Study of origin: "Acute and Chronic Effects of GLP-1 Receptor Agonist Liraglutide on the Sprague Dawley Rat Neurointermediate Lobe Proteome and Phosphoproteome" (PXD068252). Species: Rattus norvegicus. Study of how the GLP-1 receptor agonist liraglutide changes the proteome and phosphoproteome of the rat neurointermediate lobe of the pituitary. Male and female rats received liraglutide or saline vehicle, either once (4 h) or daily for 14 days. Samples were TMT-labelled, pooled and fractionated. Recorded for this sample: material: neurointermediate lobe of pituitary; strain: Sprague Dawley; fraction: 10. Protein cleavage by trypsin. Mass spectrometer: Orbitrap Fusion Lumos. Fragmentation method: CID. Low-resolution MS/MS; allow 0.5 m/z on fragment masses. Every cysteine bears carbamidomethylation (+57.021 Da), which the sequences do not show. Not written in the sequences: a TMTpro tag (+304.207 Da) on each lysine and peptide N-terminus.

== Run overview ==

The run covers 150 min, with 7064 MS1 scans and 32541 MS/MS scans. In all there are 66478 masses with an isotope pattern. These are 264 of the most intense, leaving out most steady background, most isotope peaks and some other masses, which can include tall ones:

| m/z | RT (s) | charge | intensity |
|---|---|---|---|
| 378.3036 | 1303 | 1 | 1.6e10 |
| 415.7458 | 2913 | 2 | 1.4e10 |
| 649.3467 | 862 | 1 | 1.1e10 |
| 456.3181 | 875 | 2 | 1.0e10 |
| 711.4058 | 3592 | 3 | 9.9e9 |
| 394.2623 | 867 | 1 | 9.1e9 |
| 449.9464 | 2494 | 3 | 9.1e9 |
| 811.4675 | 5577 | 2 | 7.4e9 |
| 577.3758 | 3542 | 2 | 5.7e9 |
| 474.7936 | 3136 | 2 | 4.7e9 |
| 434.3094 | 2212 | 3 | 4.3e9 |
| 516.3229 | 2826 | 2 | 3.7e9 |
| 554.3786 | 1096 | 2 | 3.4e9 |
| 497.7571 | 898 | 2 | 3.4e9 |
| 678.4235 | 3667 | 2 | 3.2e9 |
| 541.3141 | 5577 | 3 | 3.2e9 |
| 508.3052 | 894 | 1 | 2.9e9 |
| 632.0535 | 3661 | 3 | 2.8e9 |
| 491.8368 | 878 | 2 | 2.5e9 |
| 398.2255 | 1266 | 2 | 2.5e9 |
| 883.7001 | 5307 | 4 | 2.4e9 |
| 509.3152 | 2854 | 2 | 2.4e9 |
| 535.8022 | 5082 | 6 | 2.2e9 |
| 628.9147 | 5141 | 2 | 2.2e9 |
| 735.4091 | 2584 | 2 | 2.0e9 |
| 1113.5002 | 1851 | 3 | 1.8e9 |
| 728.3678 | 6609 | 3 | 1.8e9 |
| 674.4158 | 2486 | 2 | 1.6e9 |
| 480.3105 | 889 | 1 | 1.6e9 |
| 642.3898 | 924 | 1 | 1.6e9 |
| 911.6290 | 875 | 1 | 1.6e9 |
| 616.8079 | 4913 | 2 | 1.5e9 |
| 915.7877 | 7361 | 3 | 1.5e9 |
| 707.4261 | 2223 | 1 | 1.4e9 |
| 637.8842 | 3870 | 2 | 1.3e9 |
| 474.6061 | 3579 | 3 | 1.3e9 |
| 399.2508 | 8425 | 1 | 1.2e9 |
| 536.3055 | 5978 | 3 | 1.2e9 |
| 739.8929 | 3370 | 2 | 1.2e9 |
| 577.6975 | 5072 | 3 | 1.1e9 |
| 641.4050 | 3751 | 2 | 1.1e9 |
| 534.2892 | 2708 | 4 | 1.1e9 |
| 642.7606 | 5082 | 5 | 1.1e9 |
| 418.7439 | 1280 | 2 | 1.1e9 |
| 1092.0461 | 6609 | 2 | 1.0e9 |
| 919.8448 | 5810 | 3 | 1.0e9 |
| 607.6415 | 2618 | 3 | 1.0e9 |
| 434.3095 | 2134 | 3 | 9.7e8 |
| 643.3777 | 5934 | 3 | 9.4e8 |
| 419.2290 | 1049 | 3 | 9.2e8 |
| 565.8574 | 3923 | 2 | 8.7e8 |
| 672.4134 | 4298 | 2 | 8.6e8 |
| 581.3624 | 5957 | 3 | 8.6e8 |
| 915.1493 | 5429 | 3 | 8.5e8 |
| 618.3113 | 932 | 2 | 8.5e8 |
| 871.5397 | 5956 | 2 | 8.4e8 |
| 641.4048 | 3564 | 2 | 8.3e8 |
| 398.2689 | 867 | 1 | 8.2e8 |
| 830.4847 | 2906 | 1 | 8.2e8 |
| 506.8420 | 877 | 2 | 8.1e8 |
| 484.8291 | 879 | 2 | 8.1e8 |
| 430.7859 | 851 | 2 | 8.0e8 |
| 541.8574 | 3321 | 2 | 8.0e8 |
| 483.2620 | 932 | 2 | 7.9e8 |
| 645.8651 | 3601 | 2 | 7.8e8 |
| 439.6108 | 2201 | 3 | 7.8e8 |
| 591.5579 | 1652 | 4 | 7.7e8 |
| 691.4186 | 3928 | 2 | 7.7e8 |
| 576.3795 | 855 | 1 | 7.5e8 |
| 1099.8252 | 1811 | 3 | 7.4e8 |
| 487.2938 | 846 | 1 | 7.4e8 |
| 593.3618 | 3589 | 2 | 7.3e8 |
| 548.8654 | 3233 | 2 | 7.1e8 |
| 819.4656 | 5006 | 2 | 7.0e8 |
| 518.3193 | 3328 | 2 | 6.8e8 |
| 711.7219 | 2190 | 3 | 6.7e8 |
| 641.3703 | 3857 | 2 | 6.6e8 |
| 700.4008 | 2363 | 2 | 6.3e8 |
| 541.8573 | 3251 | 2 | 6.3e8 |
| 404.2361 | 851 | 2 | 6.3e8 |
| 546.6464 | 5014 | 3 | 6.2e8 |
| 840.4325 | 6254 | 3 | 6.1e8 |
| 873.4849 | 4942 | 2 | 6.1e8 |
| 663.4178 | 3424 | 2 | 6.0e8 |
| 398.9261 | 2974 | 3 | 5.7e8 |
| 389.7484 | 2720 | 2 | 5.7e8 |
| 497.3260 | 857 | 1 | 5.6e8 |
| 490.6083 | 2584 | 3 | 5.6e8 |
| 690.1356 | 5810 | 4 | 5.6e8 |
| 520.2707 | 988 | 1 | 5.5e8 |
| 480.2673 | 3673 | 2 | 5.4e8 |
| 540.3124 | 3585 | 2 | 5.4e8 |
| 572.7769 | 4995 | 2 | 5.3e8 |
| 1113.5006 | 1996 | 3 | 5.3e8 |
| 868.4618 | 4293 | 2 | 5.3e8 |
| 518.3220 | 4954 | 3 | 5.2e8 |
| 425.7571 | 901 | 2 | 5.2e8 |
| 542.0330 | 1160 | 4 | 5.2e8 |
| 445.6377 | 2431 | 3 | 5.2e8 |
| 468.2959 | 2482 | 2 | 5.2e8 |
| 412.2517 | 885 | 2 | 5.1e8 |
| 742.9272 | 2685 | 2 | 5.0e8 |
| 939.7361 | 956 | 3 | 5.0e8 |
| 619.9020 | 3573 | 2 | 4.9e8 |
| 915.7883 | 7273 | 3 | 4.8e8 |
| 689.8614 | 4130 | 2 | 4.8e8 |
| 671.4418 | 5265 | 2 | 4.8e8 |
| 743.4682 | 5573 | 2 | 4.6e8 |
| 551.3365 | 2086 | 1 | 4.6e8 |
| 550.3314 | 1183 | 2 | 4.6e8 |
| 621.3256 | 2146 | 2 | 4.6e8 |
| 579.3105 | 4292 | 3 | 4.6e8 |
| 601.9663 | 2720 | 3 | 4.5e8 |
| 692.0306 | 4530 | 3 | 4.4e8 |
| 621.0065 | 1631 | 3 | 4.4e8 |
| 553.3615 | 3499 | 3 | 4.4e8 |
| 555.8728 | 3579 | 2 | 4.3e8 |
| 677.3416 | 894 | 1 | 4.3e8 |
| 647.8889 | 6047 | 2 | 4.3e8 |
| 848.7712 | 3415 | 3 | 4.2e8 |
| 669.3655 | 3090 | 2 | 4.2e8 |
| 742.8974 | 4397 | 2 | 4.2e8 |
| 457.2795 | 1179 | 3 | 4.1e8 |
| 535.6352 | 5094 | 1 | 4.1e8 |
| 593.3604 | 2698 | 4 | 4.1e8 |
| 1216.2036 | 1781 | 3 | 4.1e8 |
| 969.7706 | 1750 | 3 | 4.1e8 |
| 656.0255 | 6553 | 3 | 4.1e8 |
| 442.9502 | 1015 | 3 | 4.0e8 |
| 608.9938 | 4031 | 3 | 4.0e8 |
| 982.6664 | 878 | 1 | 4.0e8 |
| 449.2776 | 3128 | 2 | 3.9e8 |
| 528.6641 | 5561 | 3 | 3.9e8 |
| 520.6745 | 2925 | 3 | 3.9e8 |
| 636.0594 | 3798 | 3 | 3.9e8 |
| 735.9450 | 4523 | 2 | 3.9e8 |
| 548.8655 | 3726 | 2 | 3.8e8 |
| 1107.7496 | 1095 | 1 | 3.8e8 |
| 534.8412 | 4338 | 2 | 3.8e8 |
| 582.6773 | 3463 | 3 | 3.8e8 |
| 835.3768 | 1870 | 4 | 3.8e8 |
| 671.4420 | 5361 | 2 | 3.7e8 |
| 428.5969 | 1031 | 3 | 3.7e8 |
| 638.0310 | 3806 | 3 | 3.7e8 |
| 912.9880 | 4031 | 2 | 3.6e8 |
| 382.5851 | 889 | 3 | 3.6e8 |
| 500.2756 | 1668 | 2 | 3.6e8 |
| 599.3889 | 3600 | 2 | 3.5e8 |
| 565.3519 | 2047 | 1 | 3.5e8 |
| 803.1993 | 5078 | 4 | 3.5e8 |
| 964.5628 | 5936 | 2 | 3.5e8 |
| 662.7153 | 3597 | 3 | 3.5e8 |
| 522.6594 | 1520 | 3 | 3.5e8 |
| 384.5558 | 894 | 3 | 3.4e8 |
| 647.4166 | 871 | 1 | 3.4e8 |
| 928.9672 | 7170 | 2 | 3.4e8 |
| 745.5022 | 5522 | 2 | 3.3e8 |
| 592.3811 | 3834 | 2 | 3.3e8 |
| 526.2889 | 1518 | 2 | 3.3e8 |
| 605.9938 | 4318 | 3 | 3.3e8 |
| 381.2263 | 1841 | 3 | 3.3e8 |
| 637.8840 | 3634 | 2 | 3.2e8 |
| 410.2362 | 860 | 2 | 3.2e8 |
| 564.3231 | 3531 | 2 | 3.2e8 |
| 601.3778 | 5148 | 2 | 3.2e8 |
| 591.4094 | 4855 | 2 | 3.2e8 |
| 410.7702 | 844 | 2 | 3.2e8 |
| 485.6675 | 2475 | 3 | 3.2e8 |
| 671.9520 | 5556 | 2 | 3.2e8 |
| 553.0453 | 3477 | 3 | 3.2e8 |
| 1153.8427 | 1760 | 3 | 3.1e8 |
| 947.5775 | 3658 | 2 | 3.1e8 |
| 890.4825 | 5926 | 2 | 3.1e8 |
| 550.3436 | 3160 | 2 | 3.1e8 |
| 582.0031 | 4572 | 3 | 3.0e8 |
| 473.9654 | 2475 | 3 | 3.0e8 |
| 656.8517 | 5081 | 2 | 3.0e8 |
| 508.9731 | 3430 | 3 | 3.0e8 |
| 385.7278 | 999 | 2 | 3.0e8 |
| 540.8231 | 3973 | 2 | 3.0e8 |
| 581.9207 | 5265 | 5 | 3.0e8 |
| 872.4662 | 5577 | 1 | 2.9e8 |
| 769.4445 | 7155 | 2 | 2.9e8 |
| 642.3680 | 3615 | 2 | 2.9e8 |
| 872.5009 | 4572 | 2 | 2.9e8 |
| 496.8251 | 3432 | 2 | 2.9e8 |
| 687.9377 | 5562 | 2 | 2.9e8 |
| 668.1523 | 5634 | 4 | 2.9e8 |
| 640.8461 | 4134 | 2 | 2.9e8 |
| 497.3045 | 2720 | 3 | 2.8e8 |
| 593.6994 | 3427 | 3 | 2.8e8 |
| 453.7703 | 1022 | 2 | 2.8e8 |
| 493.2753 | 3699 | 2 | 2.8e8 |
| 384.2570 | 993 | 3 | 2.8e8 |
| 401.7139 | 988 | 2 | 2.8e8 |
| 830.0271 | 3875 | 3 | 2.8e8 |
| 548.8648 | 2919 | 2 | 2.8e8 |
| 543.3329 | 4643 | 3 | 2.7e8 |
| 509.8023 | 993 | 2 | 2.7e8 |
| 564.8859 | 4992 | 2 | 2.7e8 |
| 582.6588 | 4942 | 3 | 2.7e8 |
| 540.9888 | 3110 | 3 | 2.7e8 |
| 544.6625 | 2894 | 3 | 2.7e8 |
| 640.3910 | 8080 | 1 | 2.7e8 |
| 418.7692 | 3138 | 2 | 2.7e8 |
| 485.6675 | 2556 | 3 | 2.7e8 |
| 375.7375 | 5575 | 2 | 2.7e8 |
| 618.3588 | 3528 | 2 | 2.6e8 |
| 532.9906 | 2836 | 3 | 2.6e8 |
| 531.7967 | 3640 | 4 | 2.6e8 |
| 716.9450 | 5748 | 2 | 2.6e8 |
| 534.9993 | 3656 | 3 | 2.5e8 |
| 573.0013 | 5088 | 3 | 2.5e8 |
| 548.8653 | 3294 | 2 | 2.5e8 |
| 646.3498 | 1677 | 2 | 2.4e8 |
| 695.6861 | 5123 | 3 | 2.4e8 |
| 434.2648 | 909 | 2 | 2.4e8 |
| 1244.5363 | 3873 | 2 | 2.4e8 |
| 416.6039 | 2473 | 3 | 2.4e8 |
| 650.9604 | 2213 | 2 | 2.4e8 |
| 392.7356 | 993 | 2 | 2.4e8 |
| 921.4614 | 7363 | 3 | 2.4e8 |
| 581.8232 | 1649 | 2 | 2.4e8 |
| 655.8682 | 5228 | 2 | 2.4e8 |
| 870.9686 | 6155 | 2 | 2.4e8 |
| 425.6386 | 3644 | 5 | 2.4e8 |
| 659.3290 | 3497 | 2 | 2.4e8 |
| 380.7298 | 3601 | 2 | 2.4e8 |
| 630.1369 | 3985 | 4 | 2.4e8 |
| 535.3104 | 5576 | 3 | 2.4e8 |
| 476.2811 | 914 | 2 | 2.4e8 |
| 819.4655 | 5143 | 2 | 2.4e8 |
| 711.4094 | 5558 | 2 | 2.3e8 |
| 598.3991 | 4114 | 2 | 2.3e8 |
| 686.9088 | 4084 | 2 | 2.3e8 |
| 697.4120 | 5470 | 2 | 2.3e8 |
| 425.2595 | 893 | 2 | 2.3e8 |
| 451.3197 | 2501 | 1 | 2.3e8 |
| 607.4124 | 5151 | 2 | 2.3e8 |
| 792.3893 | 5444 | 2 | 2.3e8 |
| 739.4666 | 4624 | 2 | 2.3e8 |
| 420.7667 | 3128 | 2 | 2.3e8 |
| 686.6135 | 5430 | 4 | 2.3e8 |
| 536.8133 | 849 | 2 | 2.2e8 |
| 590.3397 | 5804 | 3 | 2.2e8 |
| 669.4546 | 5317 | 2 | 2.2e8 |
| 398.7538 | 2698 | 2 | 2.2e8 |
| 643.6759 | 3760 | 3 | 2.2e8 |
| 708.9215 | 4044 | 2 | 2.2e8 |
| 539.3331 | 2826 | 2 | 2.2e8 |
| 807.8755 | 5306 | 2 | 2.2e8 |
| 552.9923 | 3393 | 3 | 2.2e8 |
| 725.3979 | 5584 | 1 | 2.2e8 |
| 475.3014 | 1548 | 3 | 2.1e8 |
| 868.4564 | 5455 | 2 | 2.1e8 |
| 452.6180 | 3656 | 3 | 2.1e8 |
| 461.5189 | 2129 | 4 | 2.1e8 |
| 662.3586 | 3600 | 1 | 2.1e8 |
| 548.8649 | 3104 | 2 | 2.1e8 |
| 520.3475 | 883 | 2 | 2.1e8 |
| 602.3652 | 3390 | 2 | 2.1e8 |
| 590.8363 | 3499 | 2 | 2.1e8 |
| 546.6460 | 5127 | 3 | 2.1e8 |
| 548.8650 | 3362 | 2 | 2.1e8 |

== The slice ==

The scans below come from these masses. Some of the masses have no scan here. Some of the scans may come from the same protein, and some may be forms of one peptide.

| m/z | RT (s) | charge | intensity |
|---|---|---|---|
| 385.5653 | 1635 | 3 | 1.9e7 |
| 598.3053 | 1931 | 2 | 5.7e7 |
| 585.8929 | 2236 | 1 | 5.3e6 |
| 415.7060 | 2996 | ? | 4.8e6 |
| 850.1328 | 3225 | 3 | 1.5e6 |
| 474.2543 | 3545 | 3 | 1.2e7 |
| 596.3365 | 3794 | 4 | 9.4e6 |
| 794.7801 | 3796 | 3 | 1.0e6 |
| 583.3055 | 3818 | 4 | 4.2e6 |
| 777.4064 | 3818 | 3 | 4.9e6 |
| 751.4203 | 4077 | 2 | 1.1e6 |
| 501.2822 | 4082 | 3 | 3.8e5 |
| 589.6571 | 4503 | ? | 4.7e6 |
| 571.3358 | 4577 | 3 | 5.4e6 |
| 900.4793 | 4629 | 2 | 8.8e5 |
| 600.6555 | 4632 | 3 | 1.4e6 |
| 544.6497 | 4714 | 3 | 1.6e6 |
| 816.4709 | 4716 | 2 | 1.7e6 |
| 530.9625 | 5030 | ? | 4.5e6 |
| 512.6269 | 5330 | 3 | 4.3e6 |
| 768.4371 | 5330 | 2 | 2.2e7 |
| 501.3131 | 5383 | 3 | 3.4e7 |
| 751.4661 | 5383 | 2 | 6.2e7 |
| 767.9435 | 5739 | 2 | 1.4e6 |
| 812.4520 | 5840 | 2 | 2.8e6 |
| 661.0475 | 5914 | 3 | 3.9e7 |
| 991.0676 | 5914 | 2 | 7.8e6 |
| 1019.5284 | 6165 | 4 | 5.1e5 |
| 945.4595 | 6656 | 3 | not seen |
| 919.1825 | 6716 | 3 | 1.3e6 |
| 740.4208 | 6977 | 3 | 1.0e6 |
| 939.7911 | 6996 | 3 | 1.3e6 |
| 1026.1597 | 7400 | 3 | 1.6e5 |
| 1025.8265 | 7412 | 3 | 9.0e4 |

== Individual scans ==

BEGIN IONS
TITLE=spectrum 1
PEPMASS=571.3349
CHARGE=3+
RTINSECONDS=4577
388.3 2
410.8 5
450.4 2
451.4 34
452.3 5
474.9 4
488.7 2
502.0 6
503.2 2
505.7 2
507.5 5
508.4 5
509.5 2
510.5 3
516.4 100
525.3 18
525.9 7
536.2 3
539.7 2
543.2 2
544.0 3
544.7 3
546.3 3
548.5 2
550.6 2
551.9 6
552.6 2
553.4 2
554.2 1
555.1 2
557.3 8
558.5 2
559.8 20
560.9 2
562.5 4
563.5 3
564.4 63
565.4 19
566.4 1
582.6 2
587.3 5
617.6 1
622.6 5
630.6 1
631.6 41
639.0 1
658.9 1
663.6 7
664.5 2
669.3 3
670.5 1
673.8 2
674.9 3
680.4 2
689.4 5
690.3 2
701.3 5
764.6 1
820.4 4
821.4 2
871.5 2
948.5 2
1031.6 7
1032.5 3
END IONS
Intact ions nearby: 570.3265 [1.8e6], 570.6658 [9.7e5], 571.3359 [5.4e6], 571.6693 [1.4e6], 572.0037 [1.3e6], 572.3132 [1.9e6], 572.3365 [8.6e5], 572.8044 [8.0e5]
Likeliest peptide: TGPEMQTVLK, almost certain, 99%
Peak labels:
451.4: y1
564.4: y2
663.6: y3
689.4: b4
820.4: b5
410.8: b5^2
948.5: b6
474.9: b6^2
525.3: b7^2
631.6: b9^2
1031.6: b7-H2O
516.4: b7-H2O^2
452.3: y1 13C
565.4: y2 13C
664.5: y3 13C
690.3: b4 13C
821.4: b5 13C

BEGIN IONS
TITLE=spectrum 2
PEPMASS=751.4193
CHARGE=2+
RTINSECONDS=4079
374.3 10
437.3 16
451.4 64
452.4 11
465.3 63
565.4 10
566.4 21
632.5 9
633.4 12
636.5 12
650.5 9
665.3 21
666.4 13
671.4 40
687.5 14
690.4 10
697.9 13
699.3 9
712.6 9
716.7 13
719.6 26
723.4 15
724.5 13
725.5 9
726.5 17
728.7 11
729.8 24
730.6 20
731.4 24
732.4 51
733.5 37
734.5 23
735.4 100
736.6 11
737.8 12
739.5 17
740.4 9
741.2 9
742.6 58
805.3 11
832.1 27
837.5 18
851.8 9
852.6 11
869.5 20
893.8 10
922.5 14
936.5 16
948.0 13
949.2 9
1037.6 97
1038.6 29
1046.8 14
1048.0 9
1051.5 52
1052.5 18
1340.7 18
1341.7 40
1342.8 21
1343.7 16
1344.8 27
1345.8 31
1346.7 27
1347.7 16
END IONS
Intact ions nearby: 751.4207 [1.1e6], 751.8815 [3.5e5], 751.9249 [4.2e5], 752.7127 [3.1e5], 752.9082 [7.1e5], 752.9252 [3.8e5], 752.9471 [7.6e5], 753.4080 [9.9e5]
Likeliest peptide: CPAGFVDK, almost certain, 98%
Peak labels:
451.4: y1
566.4: y2
665.3: y3
869.5: y5
1037.6: y7
465.3: b1
633.4: b3
690.4: b4
837.5: b5
936.5: b6
1051.5: b7
922.5: y6-H2O
437.3: a1
742.6: precursor-H2O^2
452.4: y1 13C
1038.6: y7 13C
1052.5: b7 13C

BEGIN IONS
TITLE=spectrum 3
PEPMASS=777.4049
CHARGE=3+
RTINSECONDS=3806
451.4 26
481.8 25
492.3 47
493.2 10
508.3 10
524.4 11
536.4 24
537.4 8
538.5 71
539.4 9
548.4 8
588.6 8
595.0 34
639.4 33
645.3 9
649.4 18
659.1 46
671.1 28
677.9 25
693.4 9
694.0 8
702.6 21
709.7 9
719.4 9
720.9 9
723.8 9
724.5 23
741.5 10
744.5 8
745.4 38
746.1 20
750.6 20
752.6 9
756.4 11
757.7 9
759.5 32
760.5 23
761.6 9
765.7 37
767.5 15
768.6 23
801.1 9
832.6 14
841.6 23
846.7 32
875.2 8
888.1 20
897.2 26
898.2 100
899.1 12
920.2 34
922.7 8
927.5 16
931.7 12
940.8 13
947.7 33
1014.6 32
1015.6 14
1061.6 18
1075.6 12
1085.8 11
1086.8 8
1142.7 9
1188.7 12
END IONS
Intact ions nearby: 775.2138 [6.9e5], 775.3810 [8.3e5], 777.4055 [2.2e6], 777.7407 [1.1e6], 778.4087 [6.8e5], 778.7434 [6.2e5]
Likeliest peptide: NHYQDILQSCQTSK, almost certain, 99%
Peak labels:
451.4: y1
538.5: y2
639.4: y3
767.5: y4
927.5: y5
1014.6: y6
1142.7: y7
719.4: b3
481.8: b5^2
1075.6: b6
1188.7: b7
595.0: b7^2
659.1: b8^2
702.6: b9^2
846.7: b11^2
897.2: b12^2
940.8: b13^2
888.1: y12^2 or b12-H2O^2
539.4: y2 13C
1015.6: y6 13C

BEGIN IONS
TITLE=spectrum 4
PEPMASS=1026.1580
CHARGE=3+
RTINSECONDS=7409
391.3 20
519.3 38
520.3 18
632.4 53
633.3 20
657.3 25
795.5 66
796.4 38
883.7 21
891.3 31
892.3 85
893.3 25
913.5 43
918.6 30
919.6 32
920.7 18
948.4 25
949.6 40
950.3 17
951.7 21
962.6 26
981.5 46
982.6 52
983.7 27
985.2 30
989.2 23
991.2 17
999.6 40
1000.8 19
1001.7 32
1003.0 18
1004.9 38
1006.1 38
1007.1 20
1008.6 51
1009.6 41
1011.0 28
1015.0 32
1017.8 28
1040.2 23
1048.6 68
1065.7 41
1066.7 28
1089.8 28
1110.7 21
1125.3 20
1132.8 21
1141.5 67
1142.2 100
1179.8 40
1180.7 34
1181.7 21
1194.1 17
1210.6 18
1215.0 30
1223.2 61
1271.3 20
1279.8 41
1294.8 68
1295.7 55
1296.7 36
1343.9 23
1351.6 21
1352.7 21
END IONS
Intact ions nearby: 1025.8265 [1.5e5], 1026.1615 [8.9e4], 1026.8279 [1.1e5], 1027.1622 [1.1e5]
Likeliest peptide: DSALN[Deamidated]LFNDPM[Oxidation]WNQQWYLQDTR, less likely, 30%; else DSALNLFN[Deamidated]DPM[Oxidation]WNQQWYLQDTR, less likely, 30%; else DSALNLFNDPM[Oxidation]WNQQ[Deamidated]WYLQDTR, less likely, 10%; else DSALNLFNDPM[Oxidation]WN[Deamidated]QQWYLQDTR, less likely, 10%
Too few site-determining ions to place the modification firmly.
Peak labels for the leading candidate:
391.3: y3
519.3: y4
632.4: y5
795.5: y6
981.5: y7
1351.6: y10
891.3: y13^2
1006.1: y15^2
919.6: b6
1141.5: b16^2
1223.2: b17^2
1279.8: b18^2
1343.9: b19^2
1132.8: b16-H2O^2
1048.6: b15^2 or b7-H2O
633.3: y5 13C
796.4: y6 13C
1352.7: y10 13C

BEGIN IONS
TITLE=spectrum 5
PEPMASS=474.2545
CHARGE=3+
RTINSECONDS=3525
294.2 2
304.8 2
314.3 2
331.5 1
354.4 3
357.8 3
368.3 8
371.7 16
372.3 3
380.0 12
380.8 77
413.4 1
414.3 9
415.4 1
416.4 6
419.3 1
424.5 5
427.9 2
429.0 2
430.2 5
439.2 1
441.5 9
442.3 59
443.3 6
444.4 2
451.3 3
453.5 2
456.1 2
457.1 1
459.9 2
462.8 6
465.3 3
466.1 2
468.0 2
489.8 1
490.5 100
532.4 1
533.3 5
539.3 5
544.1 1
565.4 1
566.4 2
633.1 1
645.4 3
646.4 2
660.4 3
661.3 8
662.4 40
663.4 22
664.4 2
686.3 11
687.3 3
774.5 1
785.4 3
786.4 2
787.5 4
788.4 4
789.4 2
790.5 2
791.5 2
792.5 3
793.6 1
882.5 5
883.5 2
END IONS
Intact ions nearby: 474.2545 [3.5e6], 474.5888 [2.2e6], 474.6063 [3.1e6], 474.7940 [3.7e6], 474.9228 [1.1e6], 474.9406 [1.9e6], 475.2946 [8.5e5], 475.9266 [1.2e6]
Likeliest peptide: HPPVFGFCR, highly likely, 95%
Peak labels:
686.3: y5
785.4: y6
490.5: y8^2
368.3: b4^2
414.3: a1
441.5: y7^2 or b5^2
687.3: y5 13C
786.4: y6 13C

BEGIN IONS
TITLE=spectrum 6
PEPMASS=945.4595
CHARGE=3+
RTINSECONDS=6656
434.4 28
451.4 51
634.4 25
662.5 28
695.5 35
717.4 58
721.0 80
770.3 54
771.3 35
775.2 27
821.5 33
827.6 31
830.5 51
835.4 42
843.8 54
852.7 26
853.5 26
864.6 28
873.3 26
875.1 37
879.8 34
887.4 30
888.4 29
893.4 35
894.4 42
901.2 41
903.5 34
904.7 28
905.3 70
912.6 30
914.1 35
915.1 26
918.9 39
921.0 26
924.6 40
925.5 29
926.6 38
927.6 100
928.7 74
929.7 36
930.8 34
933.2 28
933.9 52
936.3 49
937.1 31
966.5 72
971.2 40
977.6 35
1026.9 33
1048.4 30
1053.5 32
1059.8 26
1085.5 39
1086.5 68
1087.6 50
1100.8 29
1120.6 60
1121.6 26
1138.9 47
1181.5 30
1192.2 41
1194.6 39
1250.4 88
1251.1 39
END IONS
Likeliest peptide: VMEM[Oxidation]FQPSAVVLQCGSDSLSGDR via the M+1 peak, about even, 50%; else VM[Oxidation]EMFQPSAVVLQCGSDSLSGDR via the M+1 peak, less likely, 30%
Too few site-determining ions to place the modification firmly.
Peak labels for the leading candidate:
434.4: y4
634.4: y6
893.4: y9
1053.5: y10
1181.5: y11
1085.5: y20^2
1086.5: b6
770.3: b11^2
971.2: b14^2
1100.8: b17^2
1087.6: b6 13C

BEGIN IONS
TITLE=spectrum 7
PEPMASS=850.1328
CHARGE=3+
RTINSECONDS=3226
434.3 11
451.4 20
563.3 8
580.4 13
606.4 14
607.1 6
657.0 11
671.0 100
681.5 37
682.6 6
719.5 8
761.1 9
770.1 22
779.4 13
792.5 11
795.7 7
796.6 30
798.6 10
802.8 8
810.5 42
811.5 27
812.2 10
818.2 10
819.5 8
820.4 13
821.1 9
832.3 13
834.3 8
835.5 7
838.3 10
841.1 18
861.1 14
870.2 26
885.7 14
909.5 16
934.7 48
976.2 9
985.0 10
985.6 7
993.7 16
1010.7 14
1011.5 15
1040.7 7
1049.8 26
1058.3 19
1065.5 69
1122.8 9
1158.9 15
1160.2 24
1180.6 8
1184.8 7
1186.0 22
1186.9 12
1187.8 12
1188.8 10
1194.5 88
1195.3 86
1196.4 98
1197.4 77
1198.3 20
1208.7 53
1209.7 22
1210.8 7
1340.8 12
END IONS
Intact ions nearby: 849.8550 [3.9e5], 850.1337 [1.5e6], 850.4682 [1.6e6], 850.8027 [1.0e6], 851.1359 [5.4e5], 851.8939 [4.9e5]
Likeliest peptide: EESEKEPTTVETEK, almost certain, 99%
Peak labels:
451.4: y1
580.4: y2
681.5: y3
810.5: y4
909.5: y5
1010.7: y6
1208.7: y8
885.7: y10^2
1058.3: y13^2
434.3: b1
563.3: b2
779.4: b4
606.4: b5^2
1340.8: b6
671.0: b6^2
719.5: b7^2
770.1: b8^2
820.4: b9^2
870.2: b10^2
934.7: b11^2
1049.8: b13^2
792.5: y4-H2O
761.1: b8-H2O^2
861.1: b10-H2O^2
976.2: b12-H2O^2
1040.7: b13-H2O^2
993.7: y12^2 or y6-NH3
682.6: y3 13C
811.5: y4 13C
1209.7: y8 13C

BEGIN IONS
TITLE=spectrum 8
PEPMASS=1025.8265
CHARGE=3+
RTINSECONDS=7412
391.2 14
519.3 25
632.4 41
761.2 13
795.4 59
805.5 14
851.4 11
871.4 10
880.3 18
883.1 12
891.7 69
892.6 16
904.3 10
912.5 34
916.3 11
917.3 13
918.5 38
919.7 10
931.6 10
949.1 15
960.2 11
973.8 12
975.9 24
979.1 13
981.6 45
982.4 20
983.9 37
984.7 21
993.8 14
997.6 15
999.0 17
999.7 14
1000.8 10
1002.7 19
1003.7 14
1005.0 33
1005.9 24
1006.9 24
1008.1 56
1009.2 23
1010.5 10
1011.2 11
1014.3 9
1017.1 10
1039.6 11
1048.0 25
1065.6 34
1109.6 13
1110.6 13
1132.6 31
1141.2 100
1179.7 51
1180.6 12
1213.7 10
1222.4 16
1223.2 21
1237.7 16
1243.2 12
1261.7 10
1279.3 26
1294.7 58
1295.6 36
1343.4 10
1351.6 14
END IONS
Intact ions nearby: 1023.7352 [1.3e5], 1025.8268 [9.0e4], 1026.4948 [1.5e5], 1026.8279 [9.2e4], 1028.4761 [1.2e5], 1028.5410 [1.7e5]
Likeliest peptide: DSALNLFNDPM[Oxidation]WNQQWYLQDTR, almost certain, 98%
Peak labels:
391.2: y3
519.3: y4
632.4: y5
795.4: y6
981.6: y7
1109.6: y8
1237.7: y9
1351.6: y10
891.7: y13^2
949.1: y14^2
805.5: b5
918.5: b6
1065.6: b7
1179.7: b8
1294.7: b9
983.9: b14^2
1048.0: b15^2
1141.2: b16^2
1279.3: b18^2
1343.4: b19^2
1213.7: b17-H2O^2
919.7: b6 13C
982.4: y7 13C
1180.6: b8 13C
1295.6: b9 13C

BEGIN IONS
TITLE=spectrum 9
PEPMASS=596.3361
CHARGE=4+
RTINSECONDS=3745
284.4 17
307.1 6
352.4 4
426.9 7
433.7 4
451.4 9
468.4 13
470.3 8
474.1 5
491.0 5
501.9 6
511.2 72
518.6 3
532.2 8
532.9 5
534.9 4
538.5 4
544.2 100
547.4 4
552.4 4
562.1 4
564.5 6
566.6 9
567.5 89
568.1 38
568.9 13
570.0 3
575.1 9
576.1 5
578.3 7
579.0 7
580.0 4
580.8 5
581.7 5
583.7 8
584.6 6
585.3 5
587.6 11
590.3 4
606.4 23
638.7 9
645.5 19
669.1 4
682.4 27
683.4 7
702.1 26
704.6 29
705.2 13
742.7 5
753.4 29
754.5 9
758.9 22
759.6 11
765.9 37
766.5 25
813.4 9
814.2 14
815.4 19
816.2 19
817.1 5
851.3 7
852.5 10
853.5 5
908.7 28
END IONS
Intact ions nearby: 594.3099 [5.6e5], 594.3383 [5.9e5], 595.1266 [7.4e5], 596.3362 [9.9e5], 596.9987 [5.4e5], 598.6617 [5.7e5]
Likeliest peptide: AHLRPPSPEIQVADPPTPR, almost certain, 99%
Peak labels:
470.3: y4
567.5: y5
284.4: y5^2
682.4: y6
753.4: y7
852.5: y8
491.0: y9^2
547.4: y10^2
645.5: b9^2
702.1: b10^2
765.9: b11^2
511.2: b11^3
544.2: b12^3
851.3: b13^2
568.1: b13^3
908.7: b14^2
606.4: b14^3
638.7: b15^3
683.4: y6 13C
754.5: y7 13C
853.5: y8 13C

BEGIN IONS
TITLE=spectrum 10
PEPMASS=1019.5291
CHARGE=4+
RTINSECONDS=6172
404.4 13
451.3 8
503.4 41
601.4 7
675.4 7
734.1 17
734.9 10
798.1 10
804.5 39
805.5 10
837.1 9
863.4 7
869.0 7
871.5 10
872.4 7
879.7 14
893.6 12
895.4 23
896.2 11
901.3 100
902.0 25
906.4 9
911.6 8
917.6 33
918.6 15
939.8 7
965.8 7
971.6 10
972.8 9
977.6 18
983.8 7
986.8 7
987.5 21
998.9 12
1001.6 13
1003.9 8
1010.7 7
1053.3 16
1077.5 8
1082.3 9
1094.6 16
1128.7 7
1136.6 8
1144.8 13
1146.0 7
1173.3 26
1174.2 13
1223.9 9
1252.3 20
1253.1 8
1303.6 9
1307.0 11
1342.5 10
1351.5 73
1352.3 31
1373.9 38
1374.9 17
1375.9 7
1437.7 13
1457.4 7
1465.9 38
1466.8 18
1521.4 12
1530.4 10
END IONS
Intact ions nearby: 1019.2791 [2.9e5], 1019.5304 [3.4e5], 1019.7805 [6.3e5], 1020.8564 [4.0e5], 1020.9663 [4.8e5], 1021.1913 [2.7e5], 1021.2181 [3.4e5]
Likeliest peptide: VVPGFIVQGGDPTGTGTGGESVYGAPFKDEFHSR via the M+1 peak, highly likely, 90%
Peak labels:
675.4: y5
1466.8: y9
734.1: y9^2
798.1: y11^2
879.7: y12^2
1173.3: y19^2
1223.9: y20^2
1252.3: y21^2
869.0: y22^3
1351.5: y23^2
901.3: y23^3
939.8: y24^3
1465.9: y26^2
977.6: y26^3
1053.3: y28^3
404.4: b1
503.4: b2
804.5: b5
917.6: b6
601.4: b9^2
1373.9: b11
1001.6: b19^2
1144.8: b8 or y18^2
805.5: b5 13C
918.6: b6 13C
1374.9: b11 13C

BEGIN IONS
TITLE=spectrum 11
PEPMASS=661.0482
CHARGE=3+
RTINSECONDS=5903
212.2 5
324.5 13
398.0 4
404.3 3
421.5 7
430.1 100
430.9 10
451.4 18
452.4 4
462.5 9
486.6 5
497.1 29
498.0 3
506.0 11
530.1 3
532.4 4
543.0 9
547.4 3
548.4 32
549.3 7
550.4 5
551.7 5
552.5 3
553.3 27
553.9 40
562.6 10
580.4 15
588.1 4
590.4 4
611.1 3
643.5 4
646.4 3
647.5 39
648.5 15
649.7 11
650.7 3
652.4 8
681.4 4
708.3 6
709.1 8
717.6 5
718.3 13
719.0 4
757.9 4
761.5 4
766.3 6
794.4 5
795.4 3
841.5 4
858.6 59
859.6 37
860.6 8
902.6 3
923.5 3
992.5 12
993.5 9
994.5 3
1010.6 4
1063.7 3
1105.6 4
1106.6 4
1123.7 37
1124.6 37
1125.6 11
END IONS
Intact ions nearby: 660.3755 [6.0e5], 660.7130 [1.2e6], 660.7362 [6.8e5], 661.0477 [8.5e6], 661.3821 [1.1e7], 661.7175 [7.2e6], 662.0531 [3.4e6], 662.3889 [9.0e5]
Likeliest peptide: NDFIESLPNPVK, almost certain, 99%
Peak labels:
451.4: y1
647.5: y3
324.5: y3^2
761.5: y4
858.6: y5
430.1: y5^2
486.6: y6^2
530.1: y7^2
681.4: b3
794.4: b4
923.5: b5
462.5: b5^2
1010.6: b6
506.0: b6^2
1123.7: b7
562.6: b7^2
532.4: y2-H2O
841.5: y5-NH3
992.5: b6-H2O
497.1: b6-H2O^2
1105.6: b7-H2O
553.3: b7-H2O^2
452.4: y1 13C
648.5: y3 13C
859.6: y5 13C
993.5: b6-H2O 13C

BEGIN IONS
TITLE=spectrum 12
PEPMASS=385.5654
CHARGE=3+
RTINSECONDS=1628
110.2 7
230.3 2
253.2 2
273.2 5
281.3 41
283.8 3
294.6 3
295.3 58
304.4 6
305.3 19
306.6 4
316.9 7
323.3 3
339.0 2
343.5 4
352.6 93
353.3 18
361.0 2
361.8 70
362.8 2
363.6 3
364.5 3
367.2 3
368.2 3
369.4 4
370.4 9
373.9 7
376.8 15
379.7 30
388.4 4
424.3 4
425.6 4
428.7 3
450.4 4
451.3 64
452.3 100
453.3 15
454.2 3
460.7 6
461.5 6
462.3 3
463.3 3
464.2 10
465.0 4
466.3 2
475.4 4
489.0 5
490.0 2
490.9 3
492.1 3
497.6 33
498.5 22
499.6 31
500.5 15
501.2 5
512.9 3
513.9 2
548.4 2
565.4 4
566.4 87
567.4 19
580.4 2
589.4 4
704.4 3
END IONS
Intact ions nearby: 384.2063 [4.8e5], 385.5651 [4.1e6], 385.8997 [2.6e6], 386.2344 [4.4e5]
Likeliest peptide: no peptide assigned

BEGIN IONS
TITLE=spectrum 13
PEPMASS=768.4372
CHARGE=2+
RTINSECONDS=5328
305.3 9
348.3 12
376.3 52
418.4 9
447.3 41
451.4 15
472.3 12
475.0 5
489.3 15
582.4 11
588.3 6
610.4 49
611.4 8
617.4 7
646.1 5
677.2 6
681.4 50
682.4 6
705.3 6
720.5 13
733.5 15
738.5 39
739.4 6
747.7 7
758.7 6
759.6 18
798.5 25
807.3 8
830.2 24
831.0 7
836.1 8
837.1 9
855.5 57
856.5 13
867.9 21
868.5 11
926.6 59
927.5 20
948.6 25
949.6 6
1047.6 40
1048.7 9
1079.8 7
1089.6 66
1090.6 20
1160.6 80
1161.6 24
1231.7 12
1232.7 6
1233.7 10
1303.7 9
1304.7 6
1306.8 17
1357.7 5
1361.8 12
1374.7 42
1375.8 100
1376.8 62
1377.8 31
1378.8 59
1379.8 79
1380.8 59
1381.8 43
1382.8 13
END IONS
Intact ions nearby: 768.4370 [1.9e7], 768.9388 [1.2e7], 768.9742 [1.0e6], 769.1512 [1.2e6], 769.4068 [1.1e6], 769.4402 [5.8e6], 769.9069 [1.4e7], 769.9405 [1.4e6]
Likeliest peptide: AAYAGPLVWGAR, almost certain, 99%
Peak labels:
489.3: y4
588.3: y5
798.5: y7
855.5: y8
926.6: y9
1089.6: y10
1160.6: y11
376.3: b1
447.3: b2
610.4: b3
681.4: b4
738.5: b5
948.6: b7
1047.6: b8
1233.7: b9
1361.8: b11
472.3: y4-NH3
720.5: b5-H2O
348.3: a1
582.4: a3
759.6: precursor-H2O^2
611.4: b3 13C
682.4: b4 13C
739.4: b5 13C
856.5: y8 13C
927.5: y9 13C
949.6: b7 13C
1048.7: b8 13C
1090.6: y10 13C
1161.6: y11 13C

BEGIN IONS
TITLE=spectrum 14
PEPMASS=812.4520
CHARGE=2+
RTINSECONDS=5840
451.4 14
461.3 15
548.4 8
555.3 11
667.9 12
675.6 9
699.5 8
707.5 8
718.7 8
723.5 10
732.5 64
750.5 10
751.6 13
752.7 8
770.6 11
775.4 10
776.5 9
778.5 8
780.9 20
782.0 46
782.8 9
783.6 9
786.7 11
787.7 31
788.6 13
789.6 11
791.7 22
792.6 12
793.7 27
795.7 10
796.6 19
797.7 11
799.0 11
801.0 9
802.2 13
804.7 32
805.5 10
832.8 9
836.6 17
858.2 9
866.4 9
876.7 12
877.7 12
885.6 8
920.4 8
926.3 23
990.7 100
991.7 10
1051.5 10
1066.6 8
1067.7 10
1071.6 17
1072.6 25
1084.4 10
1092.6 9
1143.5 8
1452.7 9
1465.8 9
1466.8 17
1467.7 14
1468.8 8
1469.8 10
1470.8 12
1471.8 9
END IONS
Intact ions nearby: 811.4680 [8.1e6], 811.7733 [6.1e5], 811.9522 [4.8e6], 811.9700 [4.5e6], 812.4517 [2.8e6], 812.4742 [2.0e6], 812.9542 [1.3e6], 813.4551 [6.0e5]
Likeliest peptide: none found

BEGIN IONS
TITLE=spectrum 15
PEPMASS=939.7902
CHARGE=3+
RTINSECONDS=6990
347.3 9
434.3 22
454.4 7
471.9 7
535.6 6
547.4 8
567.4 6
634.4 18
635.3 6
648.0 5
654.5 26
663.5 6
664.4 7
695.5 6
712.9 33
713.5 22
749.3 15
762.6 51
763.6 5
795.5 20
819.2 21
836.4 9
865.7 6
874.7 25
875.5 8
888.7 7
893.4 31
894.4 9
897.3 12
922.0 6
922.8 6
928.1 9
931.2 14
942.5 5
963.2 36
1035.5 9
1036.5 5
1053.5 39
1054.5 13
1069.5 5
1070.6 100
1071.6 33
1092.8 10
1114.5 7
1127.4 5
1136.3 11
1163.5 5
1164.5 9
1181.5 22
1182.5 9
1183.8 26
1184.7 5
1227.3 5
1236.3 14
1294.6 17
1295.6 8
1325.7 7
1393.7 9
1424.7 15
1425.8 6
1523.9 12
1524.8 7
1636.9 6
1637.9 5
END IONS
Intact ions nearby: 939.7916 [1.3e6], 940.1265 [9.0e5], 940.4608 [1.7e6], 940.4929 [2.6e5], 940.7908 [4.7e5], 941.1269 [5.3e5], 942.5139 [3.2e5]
Likeliest peptide: VMEMFQPSAVVLQCGSDSLSGDR, almost certain, 99%
Peak labels:
347.3: y3
434.3: y4
547.4: y5
634.4: y6
749.3: y7
836.4: y8
893.4: y9
1053.5: y10
1181.5: y11
1294.6: y12
648.0: y12^2
1393.7: y13
874.7: y17^2
664.4: b3
795.5: b4
942.5: b5
1070.6: b6
1325.7: b9
1424.7: b10
712.9: b10^2
1523.9: b11
762.6: b11^2
1636.9: b12
819.2: b12^2
963.2: b14^2
1092.8: b17^2
1136.3: b18^2
1236.3: b20^2
1163.5: y11-H2O
1183.8: b19-H2O^2
1227.3: b20-H2O^2
635.3: y6 13C
894.4: y9 13C
1054.5: y10 13C
1071.6: b6 13C
1182.5: y11 13C
1295.6: y12 13C
1425.8: b10 13C
1524.8: b11 13C
1637.9: b12 13C

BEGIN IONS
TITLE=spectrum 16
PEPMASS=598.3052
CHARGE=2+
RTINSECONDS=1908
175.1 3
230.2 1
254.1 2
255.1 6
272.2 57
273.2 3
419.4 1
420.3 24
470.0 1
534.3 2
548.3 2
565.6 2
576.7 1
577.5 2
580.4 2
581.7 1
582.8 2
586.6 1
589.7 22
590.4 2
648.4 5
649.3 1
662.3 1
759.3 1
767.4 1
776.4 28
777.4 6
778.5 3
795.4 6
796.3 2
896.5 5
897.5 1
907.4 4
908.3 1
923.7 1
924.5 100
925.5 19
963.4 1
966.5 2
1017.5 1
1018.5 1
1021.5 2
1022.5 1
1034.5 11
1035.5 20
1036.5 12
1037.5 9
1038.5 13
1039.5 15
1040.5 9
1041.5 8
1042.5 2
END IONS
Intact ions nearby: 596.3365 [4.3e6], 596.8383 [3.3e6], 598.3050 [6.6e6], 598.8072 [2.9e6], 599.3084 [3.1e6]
Likeliest peptide: DNNFEPR, almost certain, 99%
Peak labels:
175.1: y1
272.2: y2
776.4: y6
420.3: b1
648.4: b3
795.4: b4
924.5: b5
254.1: y2-H2O
255.1: y2-NH3
907.4: b5-NH3
896.5: a5
649.3: b3 13C
796.3: b4 13C
908.3: b5-NH3 13C
925.5: b5 13C

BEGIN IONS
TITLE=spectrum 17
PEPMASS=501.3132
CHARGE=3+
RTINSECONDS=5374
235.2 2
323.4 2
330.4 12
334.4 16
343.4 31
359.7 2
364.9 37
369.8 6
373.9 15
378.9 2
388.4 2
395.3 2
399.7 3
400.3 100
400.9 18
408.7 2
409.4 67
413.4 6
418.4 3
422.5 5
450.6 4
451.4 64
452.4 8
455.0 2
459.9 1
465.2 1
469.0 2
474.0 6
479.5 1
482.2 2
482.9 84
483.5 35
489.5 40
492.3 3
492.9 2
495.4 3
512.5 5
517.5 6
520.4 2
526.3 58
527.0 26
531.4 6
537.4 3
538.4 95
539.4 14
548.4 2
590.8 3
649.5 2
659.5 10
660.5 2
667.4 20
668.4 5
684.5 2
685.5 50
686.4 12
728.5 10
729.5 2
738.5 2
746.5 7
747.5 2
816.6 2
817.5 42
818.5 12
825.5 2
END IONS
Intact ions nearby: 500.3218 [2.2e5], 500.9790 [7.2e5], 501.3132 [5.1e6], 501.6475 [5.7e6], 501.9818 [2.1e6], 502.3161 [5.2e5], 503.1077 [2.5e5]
Likeliest peptide: LLQSAFSK, almost certain, 99%
Peak labels:
451.4: y1
538.4: y2
685.5: y3
343.4: y3^2
378.9: y4^2
422.5: y5^2
418.4: b1
531.4: b2
659.5: b3
330.4: b3^2
746.5: b4
373.9: b4^2
817.5: b5
409.4: b5^2
482.9: b6^2
526.3: b7^2
520.4: y2-H2O
667.4: y3-H2O
825.5: y5-H2O
728.5: b4-H2O
364.9: b4-H2O^2
400.3: b5-H2O^2
452.4: y1 13C
539.4: y2 13C
660.5: b3 13C
686.4: y3 13C
747.5: b4 13C
818.5: b5 13C

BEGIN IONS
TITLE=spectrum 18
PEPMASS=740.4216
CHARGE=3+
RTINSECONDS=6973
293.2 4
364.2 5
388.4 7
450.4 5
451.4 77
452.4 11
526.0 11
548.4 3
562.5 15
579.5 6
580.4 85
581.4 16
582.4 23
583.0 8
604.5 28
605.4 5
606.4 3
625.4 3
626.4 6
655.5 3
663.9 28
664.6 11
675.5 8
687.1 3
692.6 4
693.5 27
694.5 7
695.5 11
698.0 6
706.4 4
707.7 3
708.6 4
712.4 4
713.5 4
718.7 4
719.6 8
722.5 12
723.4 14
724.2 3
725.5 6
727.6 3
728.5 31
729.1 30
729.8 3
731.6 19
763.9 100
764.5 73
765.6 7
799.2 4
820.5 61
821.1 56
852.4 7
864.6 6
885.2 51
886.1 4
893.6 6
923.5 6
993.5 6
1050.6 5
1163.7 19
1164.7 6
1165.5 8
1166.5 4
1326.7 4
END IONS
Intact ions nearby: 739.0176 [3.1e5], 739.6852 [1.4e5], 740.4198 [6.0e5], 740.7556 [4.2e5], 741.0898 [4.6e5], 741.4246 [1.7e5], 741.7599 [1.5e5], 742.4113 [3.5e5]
Likeliest peptide: LSVPYEGLYEALEK, almost certain, 99%
Peak labels:
451.4: y1
580.4: y2
693.5: y3
764.5: y4
893.6: y5
604.5: b3
864.6: b5
993.5: b6
1050.6: b7
526.0: b7^2
1163.7: b8
582.4: b8^2
1326.7: b9
663.9: b9^2
728.5: b10^2
763.9: b11^2
820.5: b12^2
885.2: b13^2
562.5: y2-H2O
675.5: y3-H2O
719.6: b10-H2O^2
452.4: y1 13C
581.4: y2 13C
605.4: b3 13C
694.5: y3 13C
765.6: y4 13C
1164.7: b8 13C

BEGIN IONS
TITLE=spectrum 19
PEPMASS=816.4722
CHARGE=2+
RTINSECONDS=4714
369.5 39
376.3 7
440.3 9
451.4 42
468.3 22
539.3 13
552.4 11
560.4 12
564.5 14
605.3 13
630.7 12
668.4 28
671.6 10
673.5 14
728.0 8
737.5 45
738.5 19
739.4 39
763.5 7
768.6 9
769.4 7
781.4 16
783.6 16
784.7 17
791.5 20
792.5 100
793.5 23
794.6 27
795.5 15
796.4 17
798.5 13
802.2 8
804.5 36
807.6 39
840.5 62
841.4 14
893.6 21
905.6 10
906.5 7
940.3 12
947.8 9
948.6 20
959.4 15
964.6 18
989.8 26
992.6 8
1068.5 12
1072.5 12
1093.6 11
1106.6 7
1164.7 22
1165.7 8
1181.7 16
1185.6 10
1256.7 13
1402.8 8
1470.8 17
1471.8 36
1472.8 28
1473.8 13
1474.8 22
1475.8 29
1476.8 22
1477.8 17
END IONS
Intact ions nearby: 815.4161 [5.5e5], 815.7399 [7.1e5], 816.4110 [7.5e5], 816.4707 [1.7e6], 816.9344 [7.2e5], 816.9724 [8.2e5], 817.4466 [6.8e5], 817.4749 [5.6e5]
Likeliest peptide: YAEATPMLK, almost certain, 99%
Peak labels:
451.4: y1
564.5: y2
792.5: y4
893.6: y5
964.6: y6
1093.6: y7
1164.7: y8
468.3: b1
539.3: b2
668.4: b3
739.4: b4
840.5: b5
1068.5: b7
1181.7: b8
440.3: a1
807.6: precursor-H2O^2
793.5: y4 13C
841.4: b5 13C
1165.7: y8 13C

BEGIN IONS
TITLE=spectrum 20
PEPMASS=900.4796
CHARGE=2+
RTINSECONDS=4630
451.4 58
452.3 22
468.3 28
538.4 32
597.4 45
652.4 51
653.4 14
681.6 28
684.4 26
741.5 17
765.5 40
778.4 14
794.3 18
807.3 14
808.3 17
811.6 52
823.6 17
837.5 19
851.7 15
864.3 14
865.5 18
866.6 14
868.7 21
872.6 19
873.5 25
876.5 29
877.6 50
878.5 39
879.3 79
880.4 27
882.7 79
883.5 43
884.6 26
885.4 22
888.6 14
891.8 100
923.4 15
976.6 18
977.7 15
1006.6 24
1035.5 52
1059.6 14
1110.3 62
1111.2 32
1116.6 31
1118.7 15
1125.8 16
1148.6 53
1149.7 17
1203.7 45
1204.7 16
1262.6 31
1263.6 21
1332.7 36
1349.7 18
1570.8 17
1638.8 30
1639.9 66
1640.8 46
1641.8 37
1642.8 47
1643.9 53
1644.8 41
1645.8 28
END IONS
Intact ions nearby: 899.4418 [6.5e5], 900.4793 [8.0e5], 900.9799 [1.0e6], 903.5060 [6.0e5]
Likeliest peptide: YESGYMLNSK, almost certain, 99%
Peak labels:
451.4: y1
538.4: y2
652.4: y3
765.5: y4
1059.6: y6
1116.6: y7
1203.7: y8
1332.7: y9
468.3: b1
597.4: b2
684.4: b3
741.5: b4
1035.5: b6
1148.6: b7
1262.6: b8
1349.7: b9
876.5: a5
891.8: precursor-H2O^2
452.3: y1 13C
653.4: y3 13C
1149.7: b7 13C
1204.7: y8 13C
1263.6: b8 13C

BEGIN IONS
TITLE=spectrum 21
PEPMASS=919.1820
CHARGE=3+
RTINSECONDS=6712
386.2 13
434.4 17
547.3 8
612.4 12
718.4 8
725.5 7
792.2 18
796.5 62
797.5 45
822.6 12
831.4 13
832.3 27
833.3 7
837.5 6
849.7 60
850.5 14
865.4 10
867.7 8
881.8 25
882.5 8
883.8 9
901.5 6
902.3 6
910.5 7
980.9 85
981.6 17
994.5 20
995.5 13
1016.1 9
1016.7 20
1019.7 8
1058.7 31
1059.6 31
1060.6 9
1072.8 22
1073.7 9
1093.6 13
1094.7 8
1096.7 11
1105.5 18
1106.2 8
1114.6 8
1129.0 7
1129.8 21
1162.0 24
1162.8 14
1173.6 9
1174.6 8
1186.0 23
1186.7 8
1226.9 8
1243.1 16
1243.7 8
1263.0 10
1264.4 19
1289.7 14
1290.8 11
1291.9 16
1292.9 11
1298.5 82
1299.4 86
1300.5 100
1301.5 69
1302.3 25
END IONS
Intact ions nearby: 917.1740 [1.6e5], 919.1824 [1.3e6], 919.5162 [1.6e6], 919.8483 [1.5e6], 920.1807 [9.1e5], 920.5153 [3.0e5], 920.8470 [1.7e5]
Likeliest peptide: EIGNFEVGKDFDALLINPR, almost certain, 99%
Peak labels:
386.2: y3
612.4: y5
725.5: y6
796.5: y7
1058.7: y9
1173.6: y10
832.3: y12^2
881.8: y13^2
1019.7: y15^2
1105.5: y17^2
1162.0: y18^2
434.4: b1
547.3: b2
718.4: b4
865.4: b5
994.5: b6
1093.6: b7
792.2: b9^2
849.7: b10^2
980.9: b12^2
1016.1: b13^2
1072.8: b14^2
1129.0: b15^2
1186.0: b16^2
1243.1: b17^2
837.5: a5
995.5: b6 13C
1094.7: b7 13C
1174.6: y10 13C

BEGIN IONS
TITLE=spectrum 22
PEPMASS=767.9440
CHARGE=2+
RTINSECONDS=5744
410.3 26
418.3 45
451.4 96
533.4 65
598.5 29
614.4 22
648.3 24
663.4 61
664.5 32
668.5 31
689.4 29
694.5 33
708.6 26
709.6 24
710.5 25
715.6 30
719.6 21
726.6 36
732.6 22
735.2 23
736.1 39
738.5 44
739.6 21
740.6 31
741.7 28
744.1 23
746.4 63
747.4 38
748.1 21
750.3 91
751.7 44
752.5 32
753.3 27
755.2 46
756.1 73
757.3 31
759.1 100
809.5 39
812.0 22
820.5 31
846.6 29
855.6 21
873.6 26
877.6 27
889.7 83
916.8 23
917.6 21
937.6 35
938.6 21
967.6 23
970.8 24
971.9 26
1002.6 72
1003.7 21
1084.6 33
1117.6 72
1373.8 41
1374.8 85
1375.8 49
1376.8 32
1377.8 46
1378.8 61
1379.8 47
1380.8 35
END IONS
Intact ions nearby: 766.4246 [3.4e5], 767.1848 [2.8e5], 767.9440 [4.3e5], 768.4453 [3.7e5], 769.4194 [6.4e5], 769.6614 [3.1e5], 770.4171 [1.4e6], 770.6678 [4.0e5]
Likeliest peptide: IDFEQFK, almost certain, 99%
Peak labels:
451.4: y1
598.5: y2
726.6: y3
855.6: y4
1002.6: y5
1117.6: y6
418.3: b1
533.4: b2
809.5: b4
937.6: b5
1084.6: b6
759.1: precursor-H2O^2
938.6: b5 13C
1003.7: y5 13C

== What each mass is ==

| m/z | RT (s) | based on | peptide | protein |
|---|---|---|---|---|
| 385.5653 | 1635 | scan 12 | unknown | - |
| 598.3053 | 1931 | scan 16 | DNNFEPR | Pcsk1 |
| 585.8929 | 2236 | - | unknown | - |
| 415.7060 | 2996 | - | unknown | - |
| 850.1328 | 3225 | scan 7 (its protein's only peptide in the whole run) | EESEKEPTTVETEK | Mkrn1 (rests on one peptide) |
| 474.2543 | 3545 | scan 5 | HPPVFGFCR | Hrgl1 |
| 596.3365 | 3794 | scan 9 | AHLRPPSPEIQVADPPTPR | Gnas |
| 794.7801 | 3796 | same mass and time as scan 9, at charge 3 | AHLRPPSPEIQVADPPTPR | Gnas |
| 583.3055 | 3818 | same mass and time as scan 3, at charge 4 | NHYQDILQSCQTSK | Minpp1 |
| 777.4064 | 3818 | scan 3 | NHYQDILQSCQTSK | Minpp1 |
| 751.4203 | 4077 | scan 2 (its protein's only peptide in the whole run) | CPAGFVDK | Dlk1 (rests on one peptide) |
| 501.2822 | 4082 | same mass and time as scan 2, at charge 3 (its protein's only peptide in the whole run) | CPAGFVDK | Dlk1 (rests on one peptide) |
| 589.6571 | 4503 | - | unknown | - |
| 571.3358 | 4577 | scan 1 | TGPEMQTVLK | Minpp1 |
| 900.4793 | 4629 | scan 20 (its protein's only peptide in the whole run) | YESGYMLNSK | Cavin2 (rests on one peptide) |
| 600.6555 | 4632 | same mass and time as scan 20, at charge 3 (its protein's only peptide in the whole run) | YESGYMLNSK | Cavin2 (rests on one peptide) |
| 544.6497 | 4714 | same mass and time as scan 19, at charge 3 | YAEATPMLK | Cyrib |
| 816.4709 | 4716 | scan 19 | YAEATPMLK | Cyrib |
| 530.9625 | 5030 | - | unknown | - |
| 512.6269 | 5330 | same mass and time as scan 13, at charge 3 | AAYAGPLVWGAR | Gnas |
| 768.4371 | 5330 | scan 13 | AAYAGPLVWGAR | Gnas |
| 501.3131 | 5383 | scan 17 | LLQSAFSK | Pcsk1 |
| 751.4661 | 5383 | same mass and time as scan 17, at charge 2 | LLQSAFSK | Pcsk1 |
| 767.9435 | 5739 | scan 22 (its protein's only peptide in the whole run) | IDFEQFK | Tbc1d9 (rests on one peptide) |
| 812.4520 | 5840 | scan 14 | unknown | - |
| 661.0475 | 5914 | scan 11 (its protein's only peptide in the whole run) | NDFIESLPNPVK | Nap1l5 (rests on one peptide) |
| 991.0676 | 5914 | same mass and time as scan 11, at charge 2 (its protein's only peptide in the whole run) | NDFIESLPNPVK | Nap1l5 (rests on one peptide) |
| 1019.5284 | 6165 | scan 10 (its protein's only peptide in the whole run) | VVPGFIVQGGDPTGTGTGGESVYGAPFKDEFHSR via the M+1 peak | Cwc27 (rests on one peptide) |
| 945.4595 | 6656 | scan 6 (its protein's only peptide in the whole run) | VMEM[Oxidation]FQPSAVVLQCGSDSLSGDR via the M+1 peak (uncertain) | Hdac1, if the peptide is right (rests on one peptide) |
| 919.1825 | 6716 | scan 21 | EIGNFEVGKDFDALLINPR | Gda |
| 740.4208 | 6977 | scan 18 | LSVPYEGLYEALEK | Pcsk1 |
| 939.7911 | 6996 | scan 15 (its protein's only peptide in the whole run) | VMEMFQPSAVVLQCGSDSLSGDR | Hdac1 (rests on one peptide) |
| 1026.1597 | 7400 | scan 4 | DSALN[Deamidated]LFNDPM[Oxidation]WNQQWYLQDTR (site uncertain) | Pcsk1 |
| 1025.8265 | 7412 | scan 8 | DSALNLFNDPM[Oxidation]WNQQWYLQDTR | Pcsk1 |

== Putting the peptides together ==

- Scans 1 and 3: 2 peptides of Multiple inositol polyphosphate phosphatase 1 (Minpp1, O35217). These scans cover residues 248-257 and 454-467 of its 481 residues.
- Scans 4, 8, 16, 17 and 18: 4 peptides of Neuroendocrine convertase 1 (Pcsk1, P28840). These scans cover residues 115-136, 471-477, 670-677 and 692-705 of its 752 residues.
- Scans 9 and 13: 2 peptides of Guanine nucleotide-binding protein G(s) subunit alpha isoforms XLas (Gnas, Q63803). These scans cover residues 577-588 and 630-648 of its 1144 residues.